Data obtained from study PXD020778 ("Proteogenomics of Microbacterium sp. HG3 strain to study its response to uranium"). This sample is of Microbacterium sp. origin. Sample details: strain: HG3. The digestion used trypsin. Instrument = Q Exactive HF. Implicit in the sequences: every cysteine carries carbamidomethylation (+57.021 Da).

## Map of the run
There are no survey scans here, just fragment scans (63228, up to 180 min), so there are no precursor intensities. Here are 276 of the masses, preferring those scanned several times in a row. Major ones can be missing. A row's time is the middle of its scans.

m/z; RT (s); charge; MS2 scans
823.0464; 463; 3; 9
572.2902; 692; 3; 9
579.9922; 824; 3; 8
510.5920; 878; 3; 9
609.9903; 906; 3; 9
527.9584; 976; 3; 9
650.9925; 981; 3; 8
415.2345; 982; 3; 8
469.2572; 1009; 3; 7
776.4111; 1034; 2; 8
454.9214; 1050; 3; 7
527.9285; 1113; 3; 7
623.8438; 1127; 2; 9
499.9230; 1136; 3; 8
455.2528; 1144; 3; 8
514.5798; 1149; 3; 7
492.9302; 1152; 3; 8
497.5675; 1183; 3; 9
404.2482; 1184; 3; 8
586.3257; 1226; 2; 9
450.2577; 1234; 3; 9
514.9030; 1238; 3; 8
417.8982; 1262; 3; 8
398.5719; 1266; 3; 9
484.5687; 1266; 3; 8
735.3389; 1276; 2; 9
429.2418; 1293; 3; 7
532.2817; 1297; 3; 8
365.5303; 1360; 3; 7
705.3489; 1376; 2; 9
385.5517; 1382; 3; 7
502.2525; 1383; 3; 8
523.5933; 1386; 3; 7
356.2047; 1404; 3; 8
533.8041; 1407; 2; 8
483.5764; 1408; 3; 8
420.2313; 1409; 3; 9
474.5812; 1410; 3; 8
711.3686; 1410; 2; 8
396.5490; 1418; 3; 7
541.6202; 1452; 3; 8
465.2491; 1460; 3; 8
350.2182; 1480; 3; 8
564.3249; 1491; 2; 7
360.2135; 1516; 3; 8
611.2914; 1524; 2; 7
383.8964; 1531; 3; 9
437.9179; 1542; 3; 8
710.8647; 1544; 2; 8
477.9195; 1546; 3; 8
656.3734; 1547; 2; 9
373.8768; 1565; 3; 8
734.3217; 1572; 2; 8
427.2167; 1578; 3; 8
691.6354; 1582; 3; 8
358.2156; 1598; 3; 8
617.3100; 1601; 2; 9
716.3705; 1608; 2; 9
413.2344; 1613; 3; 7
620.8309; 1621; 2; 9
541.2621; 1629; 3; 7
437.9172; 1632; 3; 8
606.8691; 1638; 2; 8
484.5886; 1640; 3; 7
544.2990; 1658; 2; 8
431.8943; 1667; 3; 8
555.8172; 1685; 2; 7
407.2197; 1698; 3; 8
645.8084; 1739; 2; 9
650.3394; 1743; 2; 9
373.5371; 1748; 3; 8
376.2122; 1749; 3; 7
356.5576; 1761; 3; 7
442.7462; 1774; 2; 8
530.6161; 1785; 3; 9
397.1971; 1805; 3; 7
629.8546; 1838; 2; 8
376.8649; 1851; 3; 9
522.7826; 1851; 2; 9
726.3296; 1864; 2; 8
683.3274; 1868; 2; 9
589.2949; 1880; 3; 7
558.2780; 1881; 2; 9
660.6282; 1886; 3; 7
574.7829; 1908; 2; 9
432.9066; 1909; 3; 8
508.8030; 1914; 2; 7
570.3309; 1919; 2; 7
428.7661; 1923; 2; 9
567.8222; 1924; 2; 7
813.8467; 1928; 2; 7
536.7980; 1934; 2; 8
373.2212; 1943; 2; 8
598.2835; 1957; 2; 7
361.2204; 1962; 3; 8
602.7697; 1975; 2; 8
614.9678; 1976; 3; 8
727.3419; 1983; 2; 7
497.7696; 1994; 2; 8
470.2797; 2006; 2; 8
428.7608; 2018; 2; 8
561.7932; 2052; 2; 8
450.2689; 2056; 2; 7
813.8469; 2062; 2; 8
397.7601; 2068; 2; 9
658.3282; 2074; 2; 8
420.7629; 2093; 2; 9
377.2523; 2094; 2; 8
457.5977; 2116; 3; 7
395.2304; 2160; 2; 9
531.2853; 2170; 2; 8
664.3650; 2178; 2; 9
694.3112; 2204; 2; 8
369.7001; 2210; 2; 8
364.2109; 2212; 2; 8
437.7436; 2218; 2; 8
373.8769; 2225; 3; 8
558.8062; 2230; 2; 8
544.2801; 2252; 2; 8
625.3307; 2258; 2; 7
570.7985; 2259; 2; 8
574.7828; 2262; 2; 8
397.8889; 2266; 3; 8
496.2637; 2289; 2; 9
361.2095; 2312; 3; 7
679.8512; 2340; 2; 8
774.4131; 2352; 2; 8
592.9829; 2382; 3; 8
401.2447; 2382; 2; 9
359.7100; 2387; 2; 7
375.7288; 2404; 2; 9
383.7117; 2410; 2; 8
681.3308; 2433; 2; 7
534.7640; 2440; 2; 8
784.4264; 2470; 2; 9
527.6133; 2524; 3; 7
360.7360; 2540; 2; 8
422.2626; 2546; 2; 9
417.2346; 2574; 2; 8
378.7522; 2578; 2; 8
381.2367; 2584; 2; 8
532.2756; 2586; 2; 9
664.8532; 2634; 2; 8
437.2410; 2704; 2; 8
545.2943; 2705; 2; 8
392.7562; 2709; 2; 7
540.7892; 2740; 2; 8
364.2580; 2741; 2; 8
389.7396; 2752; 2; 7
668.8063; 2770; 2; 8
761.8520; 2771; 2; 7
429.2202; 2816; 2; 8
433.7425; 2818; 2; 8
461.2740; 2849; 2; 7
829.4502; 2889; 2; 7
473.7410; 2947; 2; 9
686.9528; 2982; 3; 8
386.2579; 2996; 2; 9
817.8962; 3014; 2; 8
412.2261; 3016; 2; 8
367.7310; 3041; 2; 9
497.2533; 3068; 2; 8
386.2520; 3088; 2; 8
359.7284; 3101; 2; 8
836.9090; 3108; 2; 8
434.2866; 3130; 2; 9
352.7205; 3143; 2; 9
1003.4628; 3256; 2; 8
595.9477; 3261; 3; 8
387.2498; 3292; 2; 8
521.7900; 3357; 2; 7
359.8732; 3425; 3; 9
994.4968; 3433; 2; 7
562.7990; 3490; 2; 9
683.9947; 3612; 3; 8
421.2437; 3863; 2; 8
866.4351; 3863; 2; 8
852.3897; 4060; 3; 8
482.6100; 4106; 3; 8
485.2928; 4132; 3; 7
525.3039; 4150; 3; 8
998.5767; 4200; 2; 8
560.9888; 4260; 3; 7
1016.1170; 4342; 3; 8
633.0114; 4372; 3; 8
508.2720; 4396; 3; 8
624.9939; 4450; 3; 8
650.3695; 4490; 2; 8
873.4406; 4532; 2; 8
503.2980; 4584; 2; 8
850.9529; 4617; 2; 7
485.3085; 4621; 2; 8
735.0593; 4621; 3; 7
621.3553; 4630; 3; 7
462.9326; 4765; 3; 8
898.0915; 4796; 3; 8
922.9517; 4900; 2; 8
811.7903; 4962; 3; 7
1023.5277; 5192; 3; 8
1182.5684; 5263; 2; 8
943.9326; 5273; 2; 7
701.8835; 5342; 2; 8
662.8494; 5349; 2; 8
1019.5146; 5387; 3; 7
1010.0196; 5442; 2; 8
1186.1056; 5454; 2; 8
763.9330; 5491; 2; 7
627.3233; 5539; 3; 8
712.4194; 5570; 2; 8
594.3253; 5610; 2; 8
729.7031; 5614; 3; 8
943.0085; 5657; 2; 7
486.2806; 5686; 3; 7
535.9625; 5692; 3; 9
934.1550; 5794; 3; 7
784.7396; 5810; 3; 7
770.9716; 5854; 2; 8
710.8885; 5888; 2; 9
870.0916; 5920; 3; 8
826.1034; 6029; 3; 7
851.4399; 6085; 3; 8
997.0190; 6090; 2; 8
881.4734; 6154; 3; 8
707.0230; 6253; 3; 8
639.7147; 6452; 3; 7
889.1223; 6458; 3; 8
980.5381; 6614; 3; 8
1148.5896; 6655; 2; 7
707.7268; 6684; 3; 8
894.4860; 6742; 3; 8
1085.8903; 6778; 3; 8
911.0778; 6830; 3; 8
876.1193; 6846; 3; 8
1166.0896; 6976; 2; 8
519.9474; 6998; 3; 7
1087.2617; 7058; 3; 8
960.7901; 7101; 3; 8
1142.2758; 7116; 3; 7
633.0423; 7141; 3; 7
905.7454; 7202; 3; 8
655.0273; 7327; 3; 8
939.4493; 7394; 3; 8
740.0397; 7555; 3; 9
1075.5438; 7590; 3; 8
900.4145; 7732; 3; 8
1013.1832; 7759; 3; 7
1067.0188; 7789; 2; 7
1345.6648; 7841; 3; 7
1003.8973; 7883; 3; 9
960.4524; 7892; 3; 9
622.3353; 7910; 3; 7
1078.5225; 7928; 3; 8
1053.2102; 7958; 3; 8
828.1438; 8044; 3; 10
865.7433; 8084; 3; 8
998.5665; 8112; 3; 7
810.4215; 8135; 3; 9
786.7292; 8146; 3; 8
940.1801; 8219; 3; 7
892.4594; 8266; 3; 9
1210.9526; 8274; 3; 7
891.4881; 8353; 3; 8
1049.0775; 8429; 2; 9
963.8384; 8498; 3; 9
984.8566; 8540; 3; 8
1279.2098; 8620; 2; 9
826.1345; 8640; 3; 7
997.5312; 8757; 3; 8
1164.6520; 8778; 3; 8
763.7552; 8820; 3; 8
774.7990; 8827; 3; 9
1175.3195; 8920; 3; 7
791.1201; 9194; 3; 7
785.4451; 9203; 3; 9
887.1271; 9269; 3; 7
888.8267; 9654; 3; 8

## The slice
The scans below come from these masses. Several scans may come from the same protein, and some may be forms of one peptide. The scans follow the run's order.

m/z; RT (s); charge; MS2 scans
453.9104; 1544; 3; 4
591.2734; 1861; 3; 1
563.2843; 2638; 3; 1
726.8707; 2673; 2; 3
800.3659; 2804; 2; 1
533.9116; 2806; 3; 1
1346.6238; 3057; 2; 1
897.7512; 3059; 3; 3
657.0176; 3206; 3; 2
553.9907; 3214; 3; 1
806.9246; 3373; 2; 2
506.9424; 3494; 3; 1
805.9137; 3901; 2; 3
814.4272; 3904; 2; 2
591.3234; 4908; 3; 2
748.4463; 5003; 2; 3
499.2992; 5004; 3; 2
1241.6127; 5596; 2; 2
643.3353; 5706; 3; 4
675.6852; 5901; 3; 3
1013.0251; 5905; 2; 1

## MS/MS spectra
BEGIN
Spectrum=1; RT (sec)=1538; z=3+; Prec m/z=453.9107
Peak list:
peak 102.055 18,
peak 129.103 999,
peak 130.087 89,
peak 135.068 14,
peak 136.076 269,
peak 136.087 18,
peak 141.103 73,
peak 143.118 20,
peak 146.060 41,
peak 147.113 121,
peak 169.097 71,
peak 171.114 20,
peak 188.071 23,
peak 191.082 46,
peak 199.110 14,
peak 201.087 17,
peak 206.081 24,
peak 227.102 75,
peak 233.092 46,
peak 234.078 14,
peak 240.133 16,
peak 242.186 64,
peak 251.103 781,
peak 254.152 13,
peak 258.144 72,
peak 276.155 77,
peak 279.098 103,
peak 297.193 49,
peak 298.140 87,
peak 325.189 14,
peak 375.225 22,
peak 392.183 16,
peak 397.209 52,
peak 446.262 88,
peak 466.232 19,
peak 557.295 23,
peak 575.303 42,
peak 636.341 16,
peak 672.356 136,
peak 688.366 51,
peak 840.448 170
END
Assignments: y1 147.113; y2 276.155; y3 375.225; y4 446.262; y5 575.303; y6 672.356; y8 840.448; b2 279.098; b3 392.183; b6 688.366; y1-H2O 129.103; y1-NH3 130.087; y2-H2O 258.144; y5-H2O 557.295; a2 251.103; int(PA-CO) 141.103; int(AV-CO) 143.118; int(PA) 169.097; int(AV) 171.114; int(PE-CO) 199.110; int(EA) 201.087; int(PE) 227.102; int(LK) 242.186; int(KPA) 297.193; int(APE) 298.140; int(PEAV) 397.209; int(PAPEA) 466.232; immonium E 102.055; immonium Y 136.076
Ranked matches:
* DYLKPAPEAVEK [0.99]

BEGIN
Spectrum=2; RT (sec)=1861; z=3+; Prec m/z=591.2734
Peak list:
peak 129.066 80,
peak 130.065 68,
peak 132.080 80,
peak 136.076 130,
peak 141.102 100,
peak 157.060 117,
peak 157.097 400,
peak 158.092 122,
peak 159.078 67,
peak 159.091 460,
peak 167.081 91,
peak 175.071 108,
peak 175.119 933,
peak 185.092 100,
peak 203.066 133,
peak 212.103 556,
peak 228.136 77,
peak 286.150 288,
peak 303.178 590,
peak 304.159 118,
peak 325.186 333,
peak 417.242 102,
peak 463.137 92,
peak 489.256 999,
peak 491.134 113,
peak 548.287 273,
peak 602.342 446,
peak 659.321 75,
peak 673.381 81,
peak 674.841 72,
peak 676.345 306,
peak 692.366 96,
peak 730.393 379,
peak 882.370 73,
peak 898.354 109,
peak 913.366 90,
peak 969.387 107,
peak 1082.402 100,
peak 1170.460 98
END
Assignments: y1 175.119; y3 303.178; y4 489.256; y5 602.342; y6 673.381; y7 730.393; b2 203.066; b9 913.366; b12 1170.460; y1-NH3 158.092; y3-NH3 286.150; b11-NH3 1082.402; a2 175.071; int(GA) 129.066; int(GT) 159.078; immonium W 159.091
Ranked matches:
* SDATHEGTNEGALWGAR [0.99]
Probable co-eluting peptide: SPDDRPDDAQQMLER (3+, m/z 591.60): b2 185.092; y2 304.159; y3 417.242; y4 548.287; y5 676.345; b8 898.354; b9 969.387

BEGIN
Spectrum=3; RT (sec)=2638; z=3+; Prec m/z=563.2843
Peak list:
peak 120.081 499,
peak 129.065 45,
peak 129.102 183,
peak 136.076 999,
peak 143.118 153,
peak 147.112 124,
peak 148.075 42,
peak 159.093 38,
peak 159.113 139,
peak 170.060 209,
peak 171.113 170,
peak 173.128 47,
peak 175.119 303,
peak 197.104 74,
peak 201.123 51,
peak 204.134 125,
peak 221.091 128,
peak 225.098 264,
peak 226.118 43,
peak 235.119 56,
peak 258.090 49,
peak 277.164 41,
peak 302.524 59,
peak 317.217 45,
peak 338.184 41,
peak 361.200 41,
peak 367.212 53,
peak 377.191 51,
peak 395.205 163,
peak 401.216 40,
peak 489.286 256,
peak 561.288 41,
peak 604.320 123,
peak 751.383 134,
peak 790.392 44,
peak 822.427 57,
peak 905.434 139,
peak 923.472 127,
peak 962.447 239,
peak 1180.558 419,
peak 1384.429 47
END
Assignments: y1 175.119; y2 361.200; y3 489.286; y4 604.320; y5 751.383; y6 822.427; y7 923.472; y9 1180.558; b2 171.113; a2 143.118; int(LSH) 338.184; int(GLSH) 395.205; immonium F 120.081; immonium W 159.093
Ranked matches:
* LGLSHPCTAFDKWR [0.99]
From: Alanine racemase (NMQ05_05570, A0ACD4B9L0, Microbacterium maritypicum)

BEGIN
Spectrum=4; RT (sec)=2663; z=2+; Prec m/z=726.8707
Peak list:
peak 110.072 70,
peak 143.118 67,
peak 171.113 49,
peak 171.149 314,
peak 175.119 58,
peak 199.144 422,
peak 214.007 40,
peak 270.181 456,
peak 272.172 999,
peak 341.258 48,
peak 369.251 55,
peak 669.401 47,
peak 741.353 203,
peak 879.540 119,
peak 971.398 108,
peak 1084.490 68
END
Assignments: y1 175.119; y2 272.172; y7 741.353; y9 971.398; y10 1084.490; b2 199.144; b3 270.181; b4 369.251; a2 171.149; int(VA-CO) 143.118; int(VA) 171.113
Ranked matches:
* VVAVIDDPDAADPR [0.99]
From: Alanine racemase (NMQ05_05570, A0ACD4B9L0, Microbacterium maritypicum)

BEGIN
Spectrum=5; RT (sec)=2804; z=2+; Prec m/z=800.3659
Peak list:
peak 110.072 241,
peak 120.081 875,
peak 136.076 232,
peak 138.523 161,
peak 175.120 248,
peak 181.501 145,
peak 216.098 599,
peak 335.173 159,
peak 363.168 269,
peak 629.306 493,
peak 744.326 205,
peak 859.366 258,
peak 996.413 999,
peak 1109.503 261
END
Assignments: y1 175.120; y5 629.306; y6 744.326; y7 859.366; y8 996.413; y9 1109.503; b3 216.098; b4 363.168; a4 335.173; immonium H 110.072; immonium F 120.081; immonium Y 136.076
Ranked matches:
* SGAFQIHDDGFYSR [0.99]
From: Alanine racemase (NMQ05_05570, A0ACD4B9L0, Microbacterium maritypicum)

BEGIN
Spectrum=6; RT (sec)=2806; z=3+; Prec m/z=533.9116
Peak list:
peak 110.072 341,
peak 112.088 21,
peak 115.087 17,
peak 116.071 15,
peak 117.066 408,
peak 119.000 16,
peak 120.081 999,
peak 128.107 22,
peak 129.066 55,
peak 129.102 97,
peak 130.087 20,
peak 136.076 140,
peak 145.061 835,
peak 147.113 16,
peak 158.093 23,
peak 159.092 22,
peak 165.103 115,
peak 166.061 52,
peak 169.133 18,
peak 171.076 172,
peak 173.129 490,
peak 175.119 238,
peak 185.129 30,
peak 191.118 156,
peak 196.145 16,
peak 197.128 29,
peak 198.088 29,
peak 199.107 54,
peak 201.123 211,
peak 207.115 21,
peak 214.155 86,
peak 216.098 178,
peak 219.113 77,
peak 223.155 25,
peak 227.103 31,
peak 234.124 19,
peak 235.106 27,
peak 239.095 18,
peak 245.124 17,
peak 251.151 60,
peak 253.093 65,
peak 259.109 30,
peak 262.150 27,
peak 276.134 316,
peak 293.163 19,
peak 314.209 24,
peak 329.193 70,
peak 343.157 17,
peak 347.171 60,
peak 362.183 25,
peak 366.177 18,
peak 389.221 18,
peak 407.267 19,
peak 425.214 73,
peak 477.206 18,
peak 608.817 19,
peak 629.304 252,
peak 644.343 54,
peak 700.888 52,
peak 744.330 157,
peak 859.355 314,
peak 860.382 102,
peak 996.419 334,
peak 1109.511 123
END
The same neutral mass as scan 5, at another charge and at about the same time. Recurring here: that scan's b3, y1, y5, y6, y7, y8 and y9.
Assignments: y1 175.119; y2 262.150; y3 425.214; y5 629.304; y6 744.330; y7 859.355; y8 996.419; y9 1109.511; b2 145.061; b3 216.098; y1-NH3 158.093; y2-NH3 245.124; b3-H2O 198.088; b7-H2O 2+ 362.183; b9-H2O 2+ 477.206; a2 117.066; int(GA) 129.066; int(AF-CO) 191.118; int(AF) 219.113; int(IH-CO) 223.155; int(IH) 251.151; int(HD) 253.093; int(FQ) 276.134; int(AFQ) 347.171; int(IHD) 366.177; int(FQI) 389.221; immonium H 110.072; immonium R-NH3 112.088; immonium F 120.081; immonium Y 136.076
Ranked matches:
* SGAFQIHDDGFYSR [0.99]
From: Alanine racemase (NMQ05_05570, A0ACD4B9L0, Microbacterium maritypicum)

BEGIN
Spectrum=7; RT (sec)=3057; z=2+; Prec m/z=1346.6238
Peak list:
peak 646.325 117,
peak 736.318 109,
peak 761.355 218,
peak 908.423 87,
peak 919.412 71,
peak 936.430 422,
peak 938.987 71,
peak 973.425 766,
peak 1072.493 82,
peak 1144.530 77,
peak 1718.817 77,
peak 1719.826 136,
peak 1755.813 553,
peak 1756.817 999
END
Assignments: y6 646.325; y7 761.355; y9 973.425; y10 1072.493; y17 1755.813; b6 736.318; b8 936.430; b16 1718.817; b17 2+ 908.423; b8-NH3 919.412; b10-H2O 1144.530; b16 isotope 1719.826; y17 isotope 1756.817
Ranked matches:
* KYDDVDSIPEGETVAVPDDASNQAR at M+1 [0.90]
From: MetQ/NlpA family ABC transporter substrate-binding protein (NMQ05_05960, A0ACD4B9F6, Microbacterium maritypicum)

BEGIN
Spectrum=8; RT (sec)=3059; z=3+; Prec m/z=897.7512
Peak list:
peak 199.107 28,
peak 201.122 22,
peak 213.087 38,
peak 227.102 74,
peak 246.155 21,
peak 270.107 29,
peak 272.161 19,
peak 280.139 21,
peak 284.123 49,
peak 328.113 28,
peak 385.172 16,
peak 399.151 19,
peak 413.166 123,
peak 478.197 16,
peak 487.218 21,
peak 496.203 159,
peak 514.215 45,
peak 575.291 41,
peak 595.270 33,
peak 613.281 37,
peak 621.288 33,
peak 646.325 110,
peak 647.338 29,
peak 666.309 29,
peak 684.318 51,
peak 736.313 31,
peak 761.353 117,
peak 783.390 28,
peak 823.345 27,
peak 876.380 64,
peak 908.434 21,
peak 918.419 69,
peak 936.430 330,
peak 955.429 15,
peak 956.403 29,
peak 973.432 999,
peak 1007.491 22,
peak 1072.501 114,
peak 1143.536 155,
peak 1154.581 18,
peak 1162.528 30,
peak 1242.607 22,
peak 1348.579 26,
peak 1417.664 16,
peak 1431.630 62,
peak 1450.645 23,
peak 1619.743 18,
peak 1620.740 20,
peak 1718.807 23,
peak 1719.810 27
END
Assignments: y2 246.155; y5 575.291; y6 646.325; y7 761.353; y8 876.380; y9 973.432; y9 2+ 487.218; y10 1072.501; y11 1143.536; y12 1242.607; b5 621.288; b6 736.313; b7 823.345; b8 936.430; b10 1162.528; b12 1348.579; b15 1619.743; b16 1718.807; b17 2+ 908.434; y9-H2O 955.429; y9-NH3 956.403; b8-H2O 918.419; b13-H2O 1431.630; int(PE-CO) 199.107; int(SI) 201.122; int(PD) 213.087; int(PE) 227.102; int(TVA) 272.161; int(PEG) 284.123; int(PDD) 328.113; int(PDDA) 399.151; int(PEGE) 413.166; int(PEGET) 514.215; int(PEGETV) 613.281; b15 isotope 1620.740; b16 isotope 1719.810
Ranked matches:
* KYDDVDSIPEGETVAVPDDASNQAR [0.99]
From: MetQ/NlpA family ABC transporter substrate-binding protein (NMQ05_05960, A0ACD4B9F6, Microbacterium maritypicum)

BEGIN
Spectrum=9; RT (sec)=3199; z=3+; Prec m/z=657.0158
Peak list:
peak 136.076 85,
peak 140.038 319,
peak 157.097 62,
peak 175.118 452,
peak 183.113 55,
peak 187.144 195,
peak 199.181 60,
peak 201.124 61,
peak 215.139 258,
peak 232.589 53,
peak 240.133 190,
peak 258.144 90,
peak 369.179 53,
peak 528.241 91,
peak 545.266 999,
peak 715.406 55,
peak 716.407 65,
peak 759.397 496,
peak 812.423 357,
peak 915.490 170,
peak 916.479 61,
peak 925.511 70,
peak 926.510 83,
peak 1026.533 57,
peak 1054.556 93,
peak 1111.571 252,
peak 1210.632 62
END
Assignments: y1 175.118; y5 545.266; y7 759.397; y9 915.490; b7 812.423; b8 925.511; b9 1054.556; b10 1111.571; b11 1210.632; y5-NH3 528.241; a2 199.181; int(GV) 157.097; int(VT-H2O) 183.113; int(TL-CO) 187.144; int(VT) 201.124; int(TL) 215.139; int(GVT-H2O) 240.133; int(GVT) 258.144
Ranked matches:
* LLRQDADLEGVTLPASDR [0.90]

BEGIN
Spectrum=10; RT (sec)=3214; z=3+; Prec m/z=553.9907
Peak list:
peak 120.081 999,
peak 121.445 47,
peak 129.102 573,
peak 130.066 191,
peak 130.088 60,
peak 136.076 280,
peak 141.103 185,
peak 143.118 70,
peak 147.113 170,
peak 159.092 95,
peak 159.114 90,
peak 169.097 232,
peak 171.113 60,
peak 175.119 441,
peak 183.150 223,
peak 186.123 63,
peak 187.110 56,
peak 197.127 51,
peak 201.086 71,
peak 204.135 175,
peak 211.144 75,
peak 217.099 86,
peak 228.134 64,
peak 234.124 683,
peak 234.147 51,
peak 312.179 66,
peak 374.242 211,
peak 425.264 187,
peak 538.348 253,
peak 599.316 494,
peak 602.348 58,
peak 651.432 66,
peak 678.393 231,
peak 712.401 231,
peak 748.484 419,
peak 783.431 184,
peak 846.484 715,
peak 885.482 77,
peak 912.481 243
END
Assignments: y1 175.119; y2 312.179; y3 425.264; y4 538.348; y5 651.432; y6 748.484; b5 599.316; b6 712.401; b7 783.431; b8 912.481
Ranked matches:
* RIEAEIAEPLLLHR [0.99]

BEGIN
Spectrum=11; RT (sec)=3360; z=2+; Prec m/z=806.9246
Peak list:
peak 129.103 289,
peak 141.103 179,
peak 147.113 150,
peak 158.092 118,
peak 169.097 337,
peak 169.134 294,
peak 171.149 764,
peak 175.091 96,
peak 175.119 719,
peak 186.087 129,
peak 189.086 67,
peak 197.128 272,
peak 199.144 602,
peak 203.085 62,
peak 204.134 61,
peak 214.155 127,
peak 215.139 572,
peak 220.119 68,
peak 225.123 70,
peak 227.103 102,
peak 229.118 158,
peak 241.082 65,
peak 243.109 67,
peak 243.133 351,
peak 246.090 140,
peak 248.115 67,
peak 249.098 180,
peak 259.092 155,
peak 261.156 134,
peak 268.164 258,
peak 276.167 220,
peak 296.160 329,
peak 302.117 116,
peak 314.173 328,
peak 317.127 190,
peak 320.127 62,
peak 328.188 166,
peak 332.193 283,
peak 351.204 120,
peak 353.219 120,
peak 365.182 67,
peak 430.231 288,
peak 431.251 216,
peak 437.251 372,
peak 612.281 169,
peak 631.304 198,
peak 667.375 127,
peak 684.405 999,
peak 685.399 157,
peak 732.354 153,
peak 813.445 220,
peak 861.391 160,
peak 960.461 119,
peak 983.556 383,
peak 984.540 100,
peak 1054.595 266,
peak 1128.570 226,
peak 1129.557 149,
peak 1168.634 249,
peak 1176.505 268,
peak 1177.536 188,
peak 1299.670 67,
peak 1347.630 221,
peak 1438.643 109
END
Assignments: y1 147.113; y2 261.156; y3 332.193; y7 684.405; y8 813.445; y10 983.556; y11 1054.595; y12 1168.634; y13 1299.670; b2 243.133; b3 314.173; y1-H2O 129.103; y7-NH3 667.375; b2-H2O 225.123; b3-H2O 296.160; b6-H2O 612.281; a2 215.139; int(NAG) 243.109; int(AMN) 317.127; int(PGVV) 353.219
Ranked matches:
* Q[Deamidated]IAMNAGLEPGVVANK [0.99]

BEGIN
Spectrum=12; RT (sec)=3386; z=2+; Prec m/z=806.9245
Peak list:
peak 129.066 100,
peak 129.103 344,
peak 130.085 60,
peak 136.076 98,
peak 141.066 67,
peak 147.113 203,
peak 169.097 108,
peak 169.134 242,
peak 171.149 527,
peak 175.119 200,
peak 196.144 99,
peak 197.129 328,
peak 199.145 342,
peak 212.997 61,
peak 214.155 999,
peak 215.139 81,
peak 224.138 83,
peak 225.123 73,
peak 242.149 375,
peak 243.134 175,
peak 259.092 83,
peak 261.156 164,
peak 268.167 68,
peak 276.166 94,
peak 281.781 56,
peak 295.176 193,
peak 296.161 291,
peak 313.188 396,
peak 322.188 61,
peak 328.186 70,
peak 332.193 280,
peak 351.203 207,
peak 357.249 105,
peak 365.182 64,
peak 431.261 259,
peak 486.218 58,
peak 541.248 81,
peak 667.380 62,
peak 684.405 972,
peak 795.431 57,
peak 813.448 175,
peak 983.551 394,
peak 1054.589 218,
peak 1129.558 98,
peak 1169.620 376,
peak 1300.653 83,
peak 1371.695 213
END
The same precursor as scan 11 and at about the same time. A modification may sit on another residue here, which would move the fragments between the two sites. Shared peaks include that scan's y1, y2, y3, y7, y8, y10 and y11.
Assignments: y1 147.113; y2 261.156; y3 332.193; y4 431.261; y7 684.405; y8 813.448; y10 983.551; y11 1054.589; y12 1169.620; y13 1300.653; y14 1371.695; b2 242.149; b3 313.188; y1-H2O 129.103; y1-NH3 130.085; y7-NH3 667.380; y8-H2O 795.431; b2-H2O 224.138; b2-NH3 225.123; b3-H2O 295.176; b3-NH3 296.161; b5-H2O 541.248; a2 214.155; int(AG) 129.066; int(VV-CO) 171.149; int(VV) 199.145; int(LE-CO) 215.139; int(LE) 243.134
Ranked matches:
* QIAMN[Deamidated]AGLEPGVVANK [0.99]

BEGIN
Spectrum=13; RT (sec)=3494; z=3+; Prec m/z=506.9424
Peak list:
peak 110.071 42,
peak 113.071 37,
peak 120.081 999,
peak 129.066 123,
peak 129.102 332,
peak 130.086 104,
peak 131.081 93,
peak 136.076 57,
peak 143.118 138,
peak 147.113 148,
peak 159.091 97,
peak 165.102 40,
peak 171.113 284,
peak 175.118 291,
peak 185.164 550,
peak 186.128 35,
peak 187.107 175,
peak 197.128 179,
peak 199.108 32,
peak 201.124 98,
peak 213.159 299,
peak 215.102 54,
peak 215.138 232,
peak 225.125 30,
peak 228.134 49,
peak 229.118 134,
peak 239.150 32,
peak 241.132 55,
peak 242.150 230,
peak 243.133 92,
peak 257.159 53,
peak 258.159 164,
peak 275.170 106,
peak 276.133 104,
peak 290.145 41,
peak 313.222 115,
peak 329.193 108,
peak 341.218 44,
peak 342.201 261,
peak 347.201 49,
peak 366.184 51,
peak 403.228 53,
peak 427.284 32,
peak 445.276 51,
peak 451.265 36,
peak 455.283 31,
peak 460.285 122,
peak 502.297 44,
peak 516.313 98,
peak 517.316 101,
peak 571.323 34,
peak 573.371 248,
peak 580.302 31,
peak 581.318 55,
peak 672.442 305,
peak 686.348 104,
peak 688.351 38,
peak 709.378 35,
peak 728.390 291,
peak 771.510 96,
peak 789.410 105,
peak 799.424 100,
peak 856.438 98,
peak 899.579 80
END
Assignments: y1 147.113; y2 275.170; y4 445.276; y6 688.351; y7 789.410; b2 213.159; b3 342.201; b4 455.283; y1-H2O 129.102; y1-NH3 130.086; y2-H2O 257.159; y10-H2O 2+ 580.302; a2 185.164; immonium F 120.081
Ranked matches:
* LVEIFQTNEAVQK [0.99]
From: MetQ/NlpA family ABC transporter substrate-binding protein (NMQ05_05960, A0ACD4B9F6, Microbacterium maritypicum)

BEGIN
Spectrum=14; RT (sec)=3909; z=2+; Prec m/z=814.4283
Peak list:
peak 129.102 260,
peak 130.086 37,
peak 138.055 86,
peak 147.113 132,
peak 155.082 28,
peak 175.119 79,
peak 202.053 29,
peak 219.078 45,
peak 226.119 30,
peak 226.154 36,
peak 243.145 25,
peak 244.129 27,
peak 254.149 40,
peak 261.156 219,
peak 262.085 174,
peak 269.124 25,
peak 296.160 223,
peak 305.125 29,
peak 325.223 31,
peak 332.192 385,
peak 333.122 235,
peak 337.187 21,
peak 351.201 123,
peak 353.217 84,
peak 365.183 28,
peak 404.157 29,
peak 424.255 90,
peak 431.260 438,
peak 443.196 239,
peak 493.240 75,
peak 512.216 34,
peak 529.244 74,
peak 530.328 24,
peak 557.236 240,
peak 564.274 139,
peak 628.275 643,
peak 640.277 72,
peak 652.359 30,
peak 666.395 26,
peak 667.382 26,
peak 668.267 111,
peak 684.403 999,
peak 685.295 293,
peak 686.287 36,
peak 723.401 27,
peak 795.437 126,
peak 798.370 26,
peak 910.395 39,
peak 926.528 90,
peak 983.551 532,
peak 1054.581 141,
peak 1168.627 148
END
Against scan 11, this peptide measures about 15.01 Da heavier. Shared peaks include scan 11's y1, y2, y3, y7, y10, y11 and y12.
Assignments: y1 147.113; y2 261.156; y3 332.192; y4 431.260; y5 530.328; y7 684.403; y9 926.528; y10 983.551; y11 1054.581; y12 1168.627; y1-H2O 129.102; y1-NH3 130.086; y2-H2O 243.145; y2-NH3 244.129; y7-NH3 667.382; y8-H2O 795.437; b3-NH3 296.160; b4-NH3 443.196; b5-NH3 557.236; b6-NH3 628.275; b7-NH3 685.295; int(PG) 155.082; int(AM[Oxidation]) 219.078; int(PGV) 254.149; int(M[Oxidation]N) 262.085; int(AM[Oxidation]N) 333.122; int(PGVV) 353.217; int(AM[Oxidation]NA) 404.157; int(PGVVA) 424.255
Ranked matches:
* QIAM[Oxidation]NAGLEPGVVANK [0.99]

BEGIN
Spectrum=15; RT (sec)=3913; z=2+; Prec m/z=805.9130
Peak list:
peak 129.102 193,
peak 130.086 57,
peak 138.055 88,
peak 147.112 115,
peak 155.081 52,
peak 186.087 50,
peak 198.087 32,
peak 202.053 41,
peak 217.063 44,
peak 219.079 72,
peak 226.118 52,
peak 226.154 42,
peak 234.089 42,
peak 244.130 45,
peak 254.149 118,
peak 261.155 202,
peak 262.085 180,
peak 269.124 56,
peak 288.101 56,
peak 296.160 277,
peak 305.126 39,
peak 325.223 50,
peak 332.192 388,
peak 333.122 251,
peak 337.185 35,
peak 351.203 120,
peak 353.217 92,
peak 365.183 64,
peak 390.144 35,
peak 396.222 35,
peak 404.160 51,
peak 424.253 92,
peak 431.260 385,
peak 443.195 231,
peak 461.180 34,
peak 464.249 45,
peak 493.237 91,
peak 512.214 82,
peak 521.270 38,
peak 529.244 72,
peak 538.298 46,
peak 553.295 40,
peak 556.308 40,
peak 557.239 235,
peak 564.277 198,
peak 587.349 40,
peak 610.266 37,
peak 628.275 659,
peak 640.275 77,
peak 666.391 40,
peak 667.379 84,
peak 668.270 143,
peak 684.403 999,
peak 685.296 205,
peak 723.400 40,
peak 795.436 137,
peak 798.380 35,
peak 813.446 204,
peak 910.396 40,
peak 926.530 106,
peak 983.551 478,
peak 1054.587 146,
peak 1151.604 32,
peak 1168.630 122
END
Against scan 14, the neutral mass is about 17.03 Da lighter. Recurring here: that scan's y2, y3, y4, y7, y9, y10, y11 and y12.
Assignments: y1 147.112; y2 261.155; y3 332.192; y4 431.260; y6 587.349; y7 684.403; y8 813.446; y9 926.530; y10 983.551; y11 1054.587; y12 1168.630; b3 296.160; b4 443.195; b5 557.239; b6 628.275; b7 685.296; b8 798.380; y1-H2O 129.102; y1-NH3 130.086; y2-NH3 244.130; y7-NH3 667.379; y8-H2O 795.436; y12-NH3 1151.604; b5-CH4SO 493.237; b6-CH4SO 564.277; b6-H2O 610.266; b7-NH3 668.270; b9-NH3 910.396; a5 529.244; int(PG) 155.081; int(NA) 186.087; int(AM[Oxidation]) 219.079; int(M[Oxidation]N-CO) 234.089; int(PGV) 254.149; int(M[Oxidation]N) 262.085; int(AM[Oxidation]N) 333.122; int(PGVV) 353.217; int(M[Oxidation]NAG) 390.144; int(AM[Oxidation]NA) 404.160; int(PGVVA) 424.253; int(PGVVAN) 538.298
Ranked matches:
* [Gln->pyro-Glu]-QIAM[Oxidation]NAGLEPGVVANK [0.99]

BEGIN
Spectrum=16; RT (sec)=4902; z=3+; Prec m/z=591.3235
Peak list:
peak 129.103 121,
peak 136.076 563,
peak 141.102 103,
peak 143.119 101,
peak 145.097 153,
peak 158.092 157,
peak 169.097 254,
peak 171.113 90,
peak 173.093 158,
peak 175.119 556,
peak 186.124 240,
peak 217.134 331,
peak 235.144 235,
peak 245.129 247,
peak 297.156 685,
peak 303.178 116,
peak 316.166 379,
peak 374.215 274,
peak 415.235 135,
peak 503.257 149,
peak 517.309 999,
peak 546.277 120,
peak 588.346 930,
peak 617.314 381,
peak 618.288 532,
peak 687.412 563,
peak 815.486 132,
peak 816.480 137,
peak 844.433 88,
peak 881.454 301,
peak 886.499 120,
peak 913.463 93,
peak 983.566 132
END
Assignments: y1 175.119; y5 517.309; y6 588.346; y7 687.412; y8 815.486; y9 886.499; y10 983.566; b2 173.093; y1-NH3 158.092; a2 145.097; int(AP-CO) 141.102; int(AV-CO) 143.119; int(AP) 169.097; int(AV) 171.113; int(PF-CO) 217.134; int(PF) 245.129; int(PAQ) 297.156; int(PFA) 316.166; int(PFAV) 415.235; int(PFAVM) 546.277; int(PFAVMA) 617.314
Ranked matches:
* ATPFAVMAPAQVAGSVVR [0.90]

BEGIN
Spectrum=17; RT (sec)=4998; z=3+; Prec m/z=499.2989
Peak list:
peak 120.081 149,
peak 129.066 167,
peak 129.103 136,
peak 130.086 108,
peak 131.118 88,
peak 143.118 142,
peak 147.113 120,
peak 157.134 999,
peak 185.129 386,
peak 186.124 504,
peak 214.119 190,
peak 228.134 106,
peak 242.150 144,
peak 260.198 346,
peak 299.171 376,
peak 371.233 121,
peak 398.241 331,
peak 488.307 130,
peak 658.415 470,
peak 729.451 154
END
Assignments: y1 147.113; y2 260.198; y4 488.307; y6 658.415; y7 729.451; b2 185.129; b3 299.171; b4 398.241; y1-H2O 129.103; y1-NH3 130.086; y3-H2O 371.233; a2 157.134; int(AG) 129.066; int(NV-CO) 186.124; int(NV) 214.119; int(LN) 228.134; int(LQ) 242.150
Ranked matches:
* ALNVLQQAGLVELK [0.99]
From: MetQ/NlpA family ABC transporter substrate-binding protein (NMQ05_05960, A0ACD4B9F6, Microbacterium maritypicum)

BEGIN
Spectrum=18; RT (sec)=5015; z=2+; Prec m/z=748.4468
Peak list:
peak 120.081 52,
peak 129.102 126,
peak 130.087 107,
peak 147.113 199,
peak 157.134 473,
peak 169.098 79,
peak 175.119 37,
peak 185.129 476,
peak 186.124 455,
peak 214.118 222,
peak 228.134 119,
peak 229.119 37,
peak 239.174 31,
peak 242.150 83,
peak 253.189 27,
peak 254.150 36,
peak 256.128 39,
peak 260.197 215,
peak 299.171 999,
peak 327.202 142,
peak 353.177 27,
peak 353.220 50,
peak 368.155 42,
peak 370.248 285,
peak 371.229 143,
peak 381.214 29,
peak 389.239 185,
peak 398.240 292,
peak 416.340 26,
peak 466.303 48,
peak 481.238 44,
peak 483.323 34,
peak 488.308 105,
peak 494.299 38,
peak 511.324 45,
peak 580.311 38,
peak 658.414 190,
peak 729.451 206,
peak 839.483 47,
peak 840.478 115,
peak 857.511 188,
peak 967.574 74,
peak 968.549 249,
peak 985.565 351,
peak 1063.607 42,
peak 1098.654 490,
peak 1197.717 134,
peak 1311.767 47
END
Same neutral mass as scan 17, at another charge and at about the same time. The peaks in common include scan 17's b2, b3, b4, y1, y2, y4, y6 and y7.
Assignments: y1 147.113; y2 260.197; y3 389.239; y4 488.308; y6 658.414; y7 729.451; y8 857.511; y9 985.565; y10 1098.654; y11 1197.717; y12 1311.767; b2 185.129; b3 299.171; b4 398.240; b5 511.324; y1-H2O 129.102; y1-NH3 130.087; y3-H2O 371.229; y8-NH3 840.478; y9-NH3 968.549; b4-NH3 381.214; b5-NH3 494.299; a2 157.134; a4 370.248; int(NV-CO) 186.124; int(NV) 214.118; int(LN) 228.134; int(VE) 229.119; int(LQ) 242.150; int(LNV) 327.202
Ranked matches:
* ALNVLQQAGLVELK [0.99]
From: MetQ/NlpA family ABC transporter substrate-binding protein (NMQ05_05960, A0ACD4B9F6, Microbacterium maritypicum)

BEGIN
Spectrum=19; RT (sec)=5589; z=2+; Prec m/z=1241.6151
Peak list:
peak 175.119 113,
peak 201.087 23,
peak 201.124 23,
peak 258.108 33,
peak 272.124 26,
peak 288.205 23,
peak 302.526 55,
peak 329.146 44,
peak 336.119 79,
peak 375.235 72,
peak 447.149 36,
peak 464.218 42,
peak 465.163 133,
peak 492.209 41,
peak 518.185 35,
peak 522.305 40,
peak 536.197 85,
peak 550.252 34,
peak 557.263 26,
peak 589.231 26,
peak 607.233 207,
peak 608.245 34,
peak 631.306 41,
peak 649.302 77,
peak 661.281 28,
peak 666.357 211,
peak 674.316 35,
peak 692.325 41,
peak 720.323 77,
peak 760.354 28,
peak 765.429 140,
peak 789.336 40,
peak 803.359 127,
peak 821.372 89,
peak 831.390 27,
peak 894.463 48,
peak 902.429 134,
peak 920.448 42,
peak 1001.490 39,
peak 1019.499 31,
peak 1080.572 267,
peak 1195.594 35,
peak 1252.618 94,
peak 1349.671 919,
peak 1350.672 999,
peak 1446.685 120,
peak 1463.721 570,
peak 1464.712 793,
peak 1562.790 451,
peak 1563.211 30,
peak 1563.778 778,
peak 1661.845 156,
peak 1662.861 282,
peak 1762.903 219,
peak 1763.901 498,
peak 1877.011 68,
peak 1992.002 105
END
Assignments: y1 175.119; y2 288.205; y3 375.235; y4 522.305; y6 666.357; y7 765.429; y8 894.463; y10 1080.572; y11 1195.594; y12 1252.618; y13 1349.671; y14 1463.721; y15 1562.790; y16 1661.845; y17 1762.903; b3 272.124; b4 329.146; b5 492.209; b6 607.233; b7 720.323; b8 821.372; b9 920.448; b10 1019.499; y14-NH3 1446.685; b6-H2O 589.231; b8-H2O 803.359; b9-H2O 902.429; b10-H2O 1001.490; a7 692.325; int(AE) 201.087; int(TV) 201.124; int(AEG) 258.108; int(GYD) 336.119; int(EGYD) 465.163; y13 isotope 1350.672; y16 isotope 1662.861
Ranked matches:
* AAEGYDITVVNPGDSVEVGSFSLR [0.99]

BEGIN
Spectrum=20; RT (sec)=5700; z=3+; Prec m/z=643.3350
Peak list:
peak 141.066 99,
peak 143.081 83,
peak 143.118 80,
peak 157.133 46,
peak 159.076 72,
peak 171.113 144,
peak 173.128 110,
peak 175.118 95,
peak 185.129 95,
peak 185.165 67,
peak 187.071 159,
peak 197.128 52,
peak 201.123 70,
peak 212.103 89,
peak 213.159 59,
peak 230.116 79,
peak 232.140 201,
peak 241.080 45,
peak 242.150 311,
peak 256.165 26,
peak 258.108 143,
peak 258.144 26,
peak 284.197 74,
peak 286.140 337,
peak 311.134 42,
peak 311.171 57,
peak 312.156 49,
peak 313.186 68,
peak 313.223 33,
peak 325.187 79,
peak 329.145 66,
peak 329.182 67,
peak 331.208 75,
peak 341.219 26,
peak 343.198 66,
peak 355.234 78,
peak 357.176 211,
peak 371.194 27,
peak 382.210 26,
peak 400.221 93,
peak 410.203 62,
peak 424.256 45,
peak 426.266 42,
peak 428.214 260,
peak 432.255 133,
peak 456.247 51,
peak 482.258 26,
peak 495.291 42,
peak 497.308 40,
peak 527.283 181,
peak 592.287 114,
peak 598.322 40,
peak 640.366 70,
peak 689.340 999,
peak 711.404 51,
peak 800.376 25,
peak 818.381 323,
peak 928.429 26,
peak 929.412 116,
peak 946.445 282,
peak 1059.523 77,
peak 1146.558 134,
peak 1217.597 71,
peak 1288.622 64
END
Assignments: y1 175.118; y2 232.140; y3 331.208; y4 432.255; y5 592.287; y6 689.340; y7 818.381; y8 946.445; y9 1059.523; y10 1146.558; y11 1217.597; y12 1288.622; b2 187.071; b3 286.140; b4 357.176; b5 428.214; b6 527.283; b7 640.366; b8 711.404; y7-H2O 800.376; y8-H2O 928.429; y8-NH3 929.412; b5-H2O 410.203; a2 159.076; a3 258.144; a4 329.182; a5 400.221; int(AA) 143.081; int(VA-CO) 143.118; int(IA-CO) 157.133; int(VA) 171.113; int(SL-CO) 173.128; int(IA) 185.129; int(VI-CO) 185.165; int(SL) 201.123; int(VI) 213.159; int(LQ) 242.150; int(IAA) 256.165; int(QE) 258.108; int(AVI) 284.197; int(VAAV) 341.219; int(IAAS) 343.198; int(AAVI) 355.234; int(LQE) 371.194
Ranked matches:
* ADVAAVIAASLQEPCTVGR [0.99]

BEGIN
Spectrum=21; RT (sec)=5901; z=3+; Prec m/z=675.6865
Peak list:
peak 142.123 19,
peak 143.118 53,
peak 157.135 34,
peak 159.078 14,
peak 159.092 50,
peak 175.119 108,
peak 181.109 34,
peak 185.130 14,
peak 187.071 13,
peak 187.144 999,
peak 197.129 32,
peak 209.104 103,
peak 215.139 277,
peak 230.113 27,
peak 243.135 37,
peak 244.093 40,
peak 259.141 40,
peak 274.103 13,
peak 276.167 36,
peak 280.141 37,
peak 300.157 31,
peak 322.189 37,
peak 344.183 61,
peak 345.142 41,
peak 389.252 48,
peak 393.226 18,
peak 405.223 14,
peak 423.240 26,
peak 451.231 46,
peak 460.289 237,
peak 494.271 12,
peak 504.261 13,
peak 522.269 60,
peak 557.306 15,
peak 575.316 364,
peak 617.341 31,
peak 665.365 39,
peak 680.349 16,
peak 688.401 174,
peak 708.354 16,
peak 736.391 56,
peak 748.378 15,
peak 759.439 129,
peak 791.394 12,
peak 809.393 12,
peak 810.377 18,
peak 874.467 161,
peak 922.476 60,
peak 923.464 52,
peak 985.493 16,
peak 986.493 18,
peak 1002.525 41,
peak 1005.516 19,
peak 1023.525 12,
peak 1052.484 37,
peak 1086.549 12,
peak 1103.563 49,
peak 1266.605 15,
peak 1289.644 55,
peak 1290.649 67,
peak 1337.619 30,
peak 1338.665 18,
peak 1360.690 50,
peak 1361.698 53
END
Assignments: y1 175.119; y2 276.167; y3 389.252; y4 460.289; y5 575.316; y6 688.401; y7 759.439; y8 874.467; y9 1002.525; y10 1103.563; y11 1289.644; y12 1360.690; b2 215.139; b3 344.183; b6 665.365; b8 922.476; b9 1023.525; b11 1266.605; y2-NH3 259.141; y5-H2O 557.306; y9-NH3 985.493; y10-NH3 1086.549; b2-H2O 197.129; b9-H2O 1005.516; a2 187.144; int(LA-CO) 157.135; int(DA-CO) 159.078; int(AH-CO) 181.109; int(LA) 185.130; int(DA) 187.071; int(AH) 209.104; int(TQ) 230.113; int(LE) 243.135; int(QD) 244.093; int(AHA) 280.141; int(DAI) 300.157; int(LAH) 322.189; int(TQD) 345.142; int(LAHA) 393.226; int(ELAH) 451.231; immonium W 159.092; y9-NH3 isotope 986.493; y11 isotope 1290.649; y12 isotope 1361.698
Ranked matches:
* TLELAHAWTQDAIDALTR [0.99]

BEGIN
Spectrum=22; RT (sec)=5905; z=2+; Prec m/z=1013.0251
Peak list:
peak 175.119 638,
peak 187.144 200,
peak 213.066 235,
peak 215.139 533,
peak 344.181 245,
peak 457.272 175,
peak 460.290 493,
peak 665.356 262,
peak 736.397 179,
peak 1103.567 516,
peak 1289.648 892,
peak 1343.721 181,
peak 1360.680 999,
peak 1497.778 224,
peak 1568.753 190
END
Same neutral mass as scan 21, in a different charge state and at about the same time. Shared peaks include that scan's b2, b3, b6, y1, y4, y10, y11 and y12.
Assignments: y1 175.119; y4 460.290; y10 1103.567; y11 1289.648; y12 1360.680; b2 215.139; b3 344.181; b4 457.272; b6 665.356; b7 736.397; a2 187.144
Ranked matches:
* TLELAHAWTQDAIDALTR [0.90]

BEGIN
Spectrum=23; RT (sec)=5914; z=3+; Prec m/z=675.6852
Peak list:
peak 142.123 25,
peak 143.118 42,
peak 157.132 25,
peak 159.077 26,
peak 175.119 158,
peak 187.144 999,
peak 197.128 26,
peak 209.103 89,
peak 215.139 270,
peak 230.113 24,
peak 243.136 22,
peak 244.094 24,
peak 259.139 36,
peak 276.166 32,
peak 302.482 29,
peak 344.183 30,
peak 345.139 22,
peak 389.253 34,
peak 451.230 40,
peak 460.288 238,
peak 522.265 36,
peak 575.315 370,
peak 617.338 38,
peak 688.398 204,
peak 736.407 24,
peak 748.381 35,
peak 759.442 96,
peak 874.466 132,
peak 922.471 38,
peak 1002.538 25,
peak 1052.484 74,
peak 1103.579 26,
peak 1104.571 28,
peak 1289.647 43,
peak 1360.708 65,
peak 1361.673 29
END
Same neutral mass as scan 22, in a different charge state and at about the same time. Recurring here: scan 22's b2, b3, b7, y1, y4, y10, y11 and y12.
Assignments: y1 175.119; y2 276.166; y3 389.253; y4 460.288; y5 575.315; y6 688.398; y7 759.442; y8 874.466; y9 1002.538; y10 1103.579; y11 1289.647; y12 1360.708; b2 215.139; b3 344.183; b7 736.407; b8 922.471; y2-NH3 259.139; b2-H2O 197.128; a2 187.144; int(AH) 209.103; int(TQ) 230.113; int(LE) 243.136; int(QD) 244.094; int(TQD) 345.139; int(ELAH) 451.230
Ranked matches:
* TLELAHAWTQDAIDALTR [0.99]

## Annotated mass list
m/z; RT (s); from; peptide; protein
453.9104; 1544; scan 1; DYLKPAPEAVEK; -
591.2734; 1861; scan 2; SDATHEGTNEGALWGAR; -
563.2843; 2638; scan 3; LGLSHPCTAFDKWR; Alanine racemase (A0ACD4B9L0)
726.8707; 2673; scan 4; VVAVIDDPDAADPR; Alanine racemase (A0ACD4B9L0)
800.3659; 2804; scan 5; SGAFQIHDDGFYSR; Alanine racemase (A0ACD4B9L0)
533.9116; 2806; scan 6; SGAFQIHDDGFYSR; Alanine racemase (A0ACD4B9L0)
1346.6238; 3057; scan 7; KYDDVDSIPEGETVAVPDDASNQAR at M+1; MetQ/NlpA family ABC transporter substrate-binding protein (A0ACD4B9F6)
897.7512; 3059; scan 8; KYDDVDSIPEGETVAVPDDASNQAR; MetQ/NlpA family ABC transporter substrate-binding protein (A0ACD4B9F6)
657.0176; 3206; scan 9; LLRQDADLEGVTLPASDR; -
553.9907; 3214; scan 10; RIEAEIAEPLLLHR; -
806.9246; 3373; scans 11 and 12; QIAMN[Deamidated]AGLEPGVVANK; -
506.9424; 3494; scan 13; LVEIFQTNEAVQK; MetQ/NlpA family ABC transporter substrate-binding protein (A0ACD4B9F6)
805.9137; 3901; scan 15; [Gln->pyro-Glu]-QIAM[Oxidation]NAGLEPGVVANK; -
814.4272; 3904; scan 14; QIAM[Oxidation]NAGLEPGVVANK; -
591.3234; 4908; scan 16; ATPFAVMAPAQVAGSVVR; -
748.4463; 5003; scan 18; ALNVLQQAGLVELK; MetQ/NlpA family ABC transporter substrate-binding protein (A0ACD4B9F6)
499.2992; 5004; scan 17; ALNVLQQAGLVELK; MetQ/NlpA family ABC transporter substrate-binding protein (A0ACD4B9F6)
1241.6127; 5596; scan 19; AAEGYDITVVNPGDSVEVGSFSLR; -
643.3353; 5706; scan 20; ADVAAVIAASLQEPCTVGR; -
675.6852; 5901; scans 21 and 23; TLELAHAWTQDAIDALTR; -
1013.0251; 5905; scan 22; TLELAHAWTQDAIDALTR; -

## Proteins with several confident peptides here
- Scans 3, 4, 5 and 6: 3 peptides of Alanine racemase (NMQ05_05570, A0ACD4B9L0, Microbacterium maritypicum). These scans cover residues 273-286 and 369-396 of its 405 residues.
- Scans 7, 8, 13, 17 and 18: 3 peptides of MetQ/NlpA family ABC transporter substrate-binding protein (NMQ05_05960, A0ACD4B9F6, Microbacterium maritypicum). These scans cover residues 129-167 and 256-268 of its 303 residues.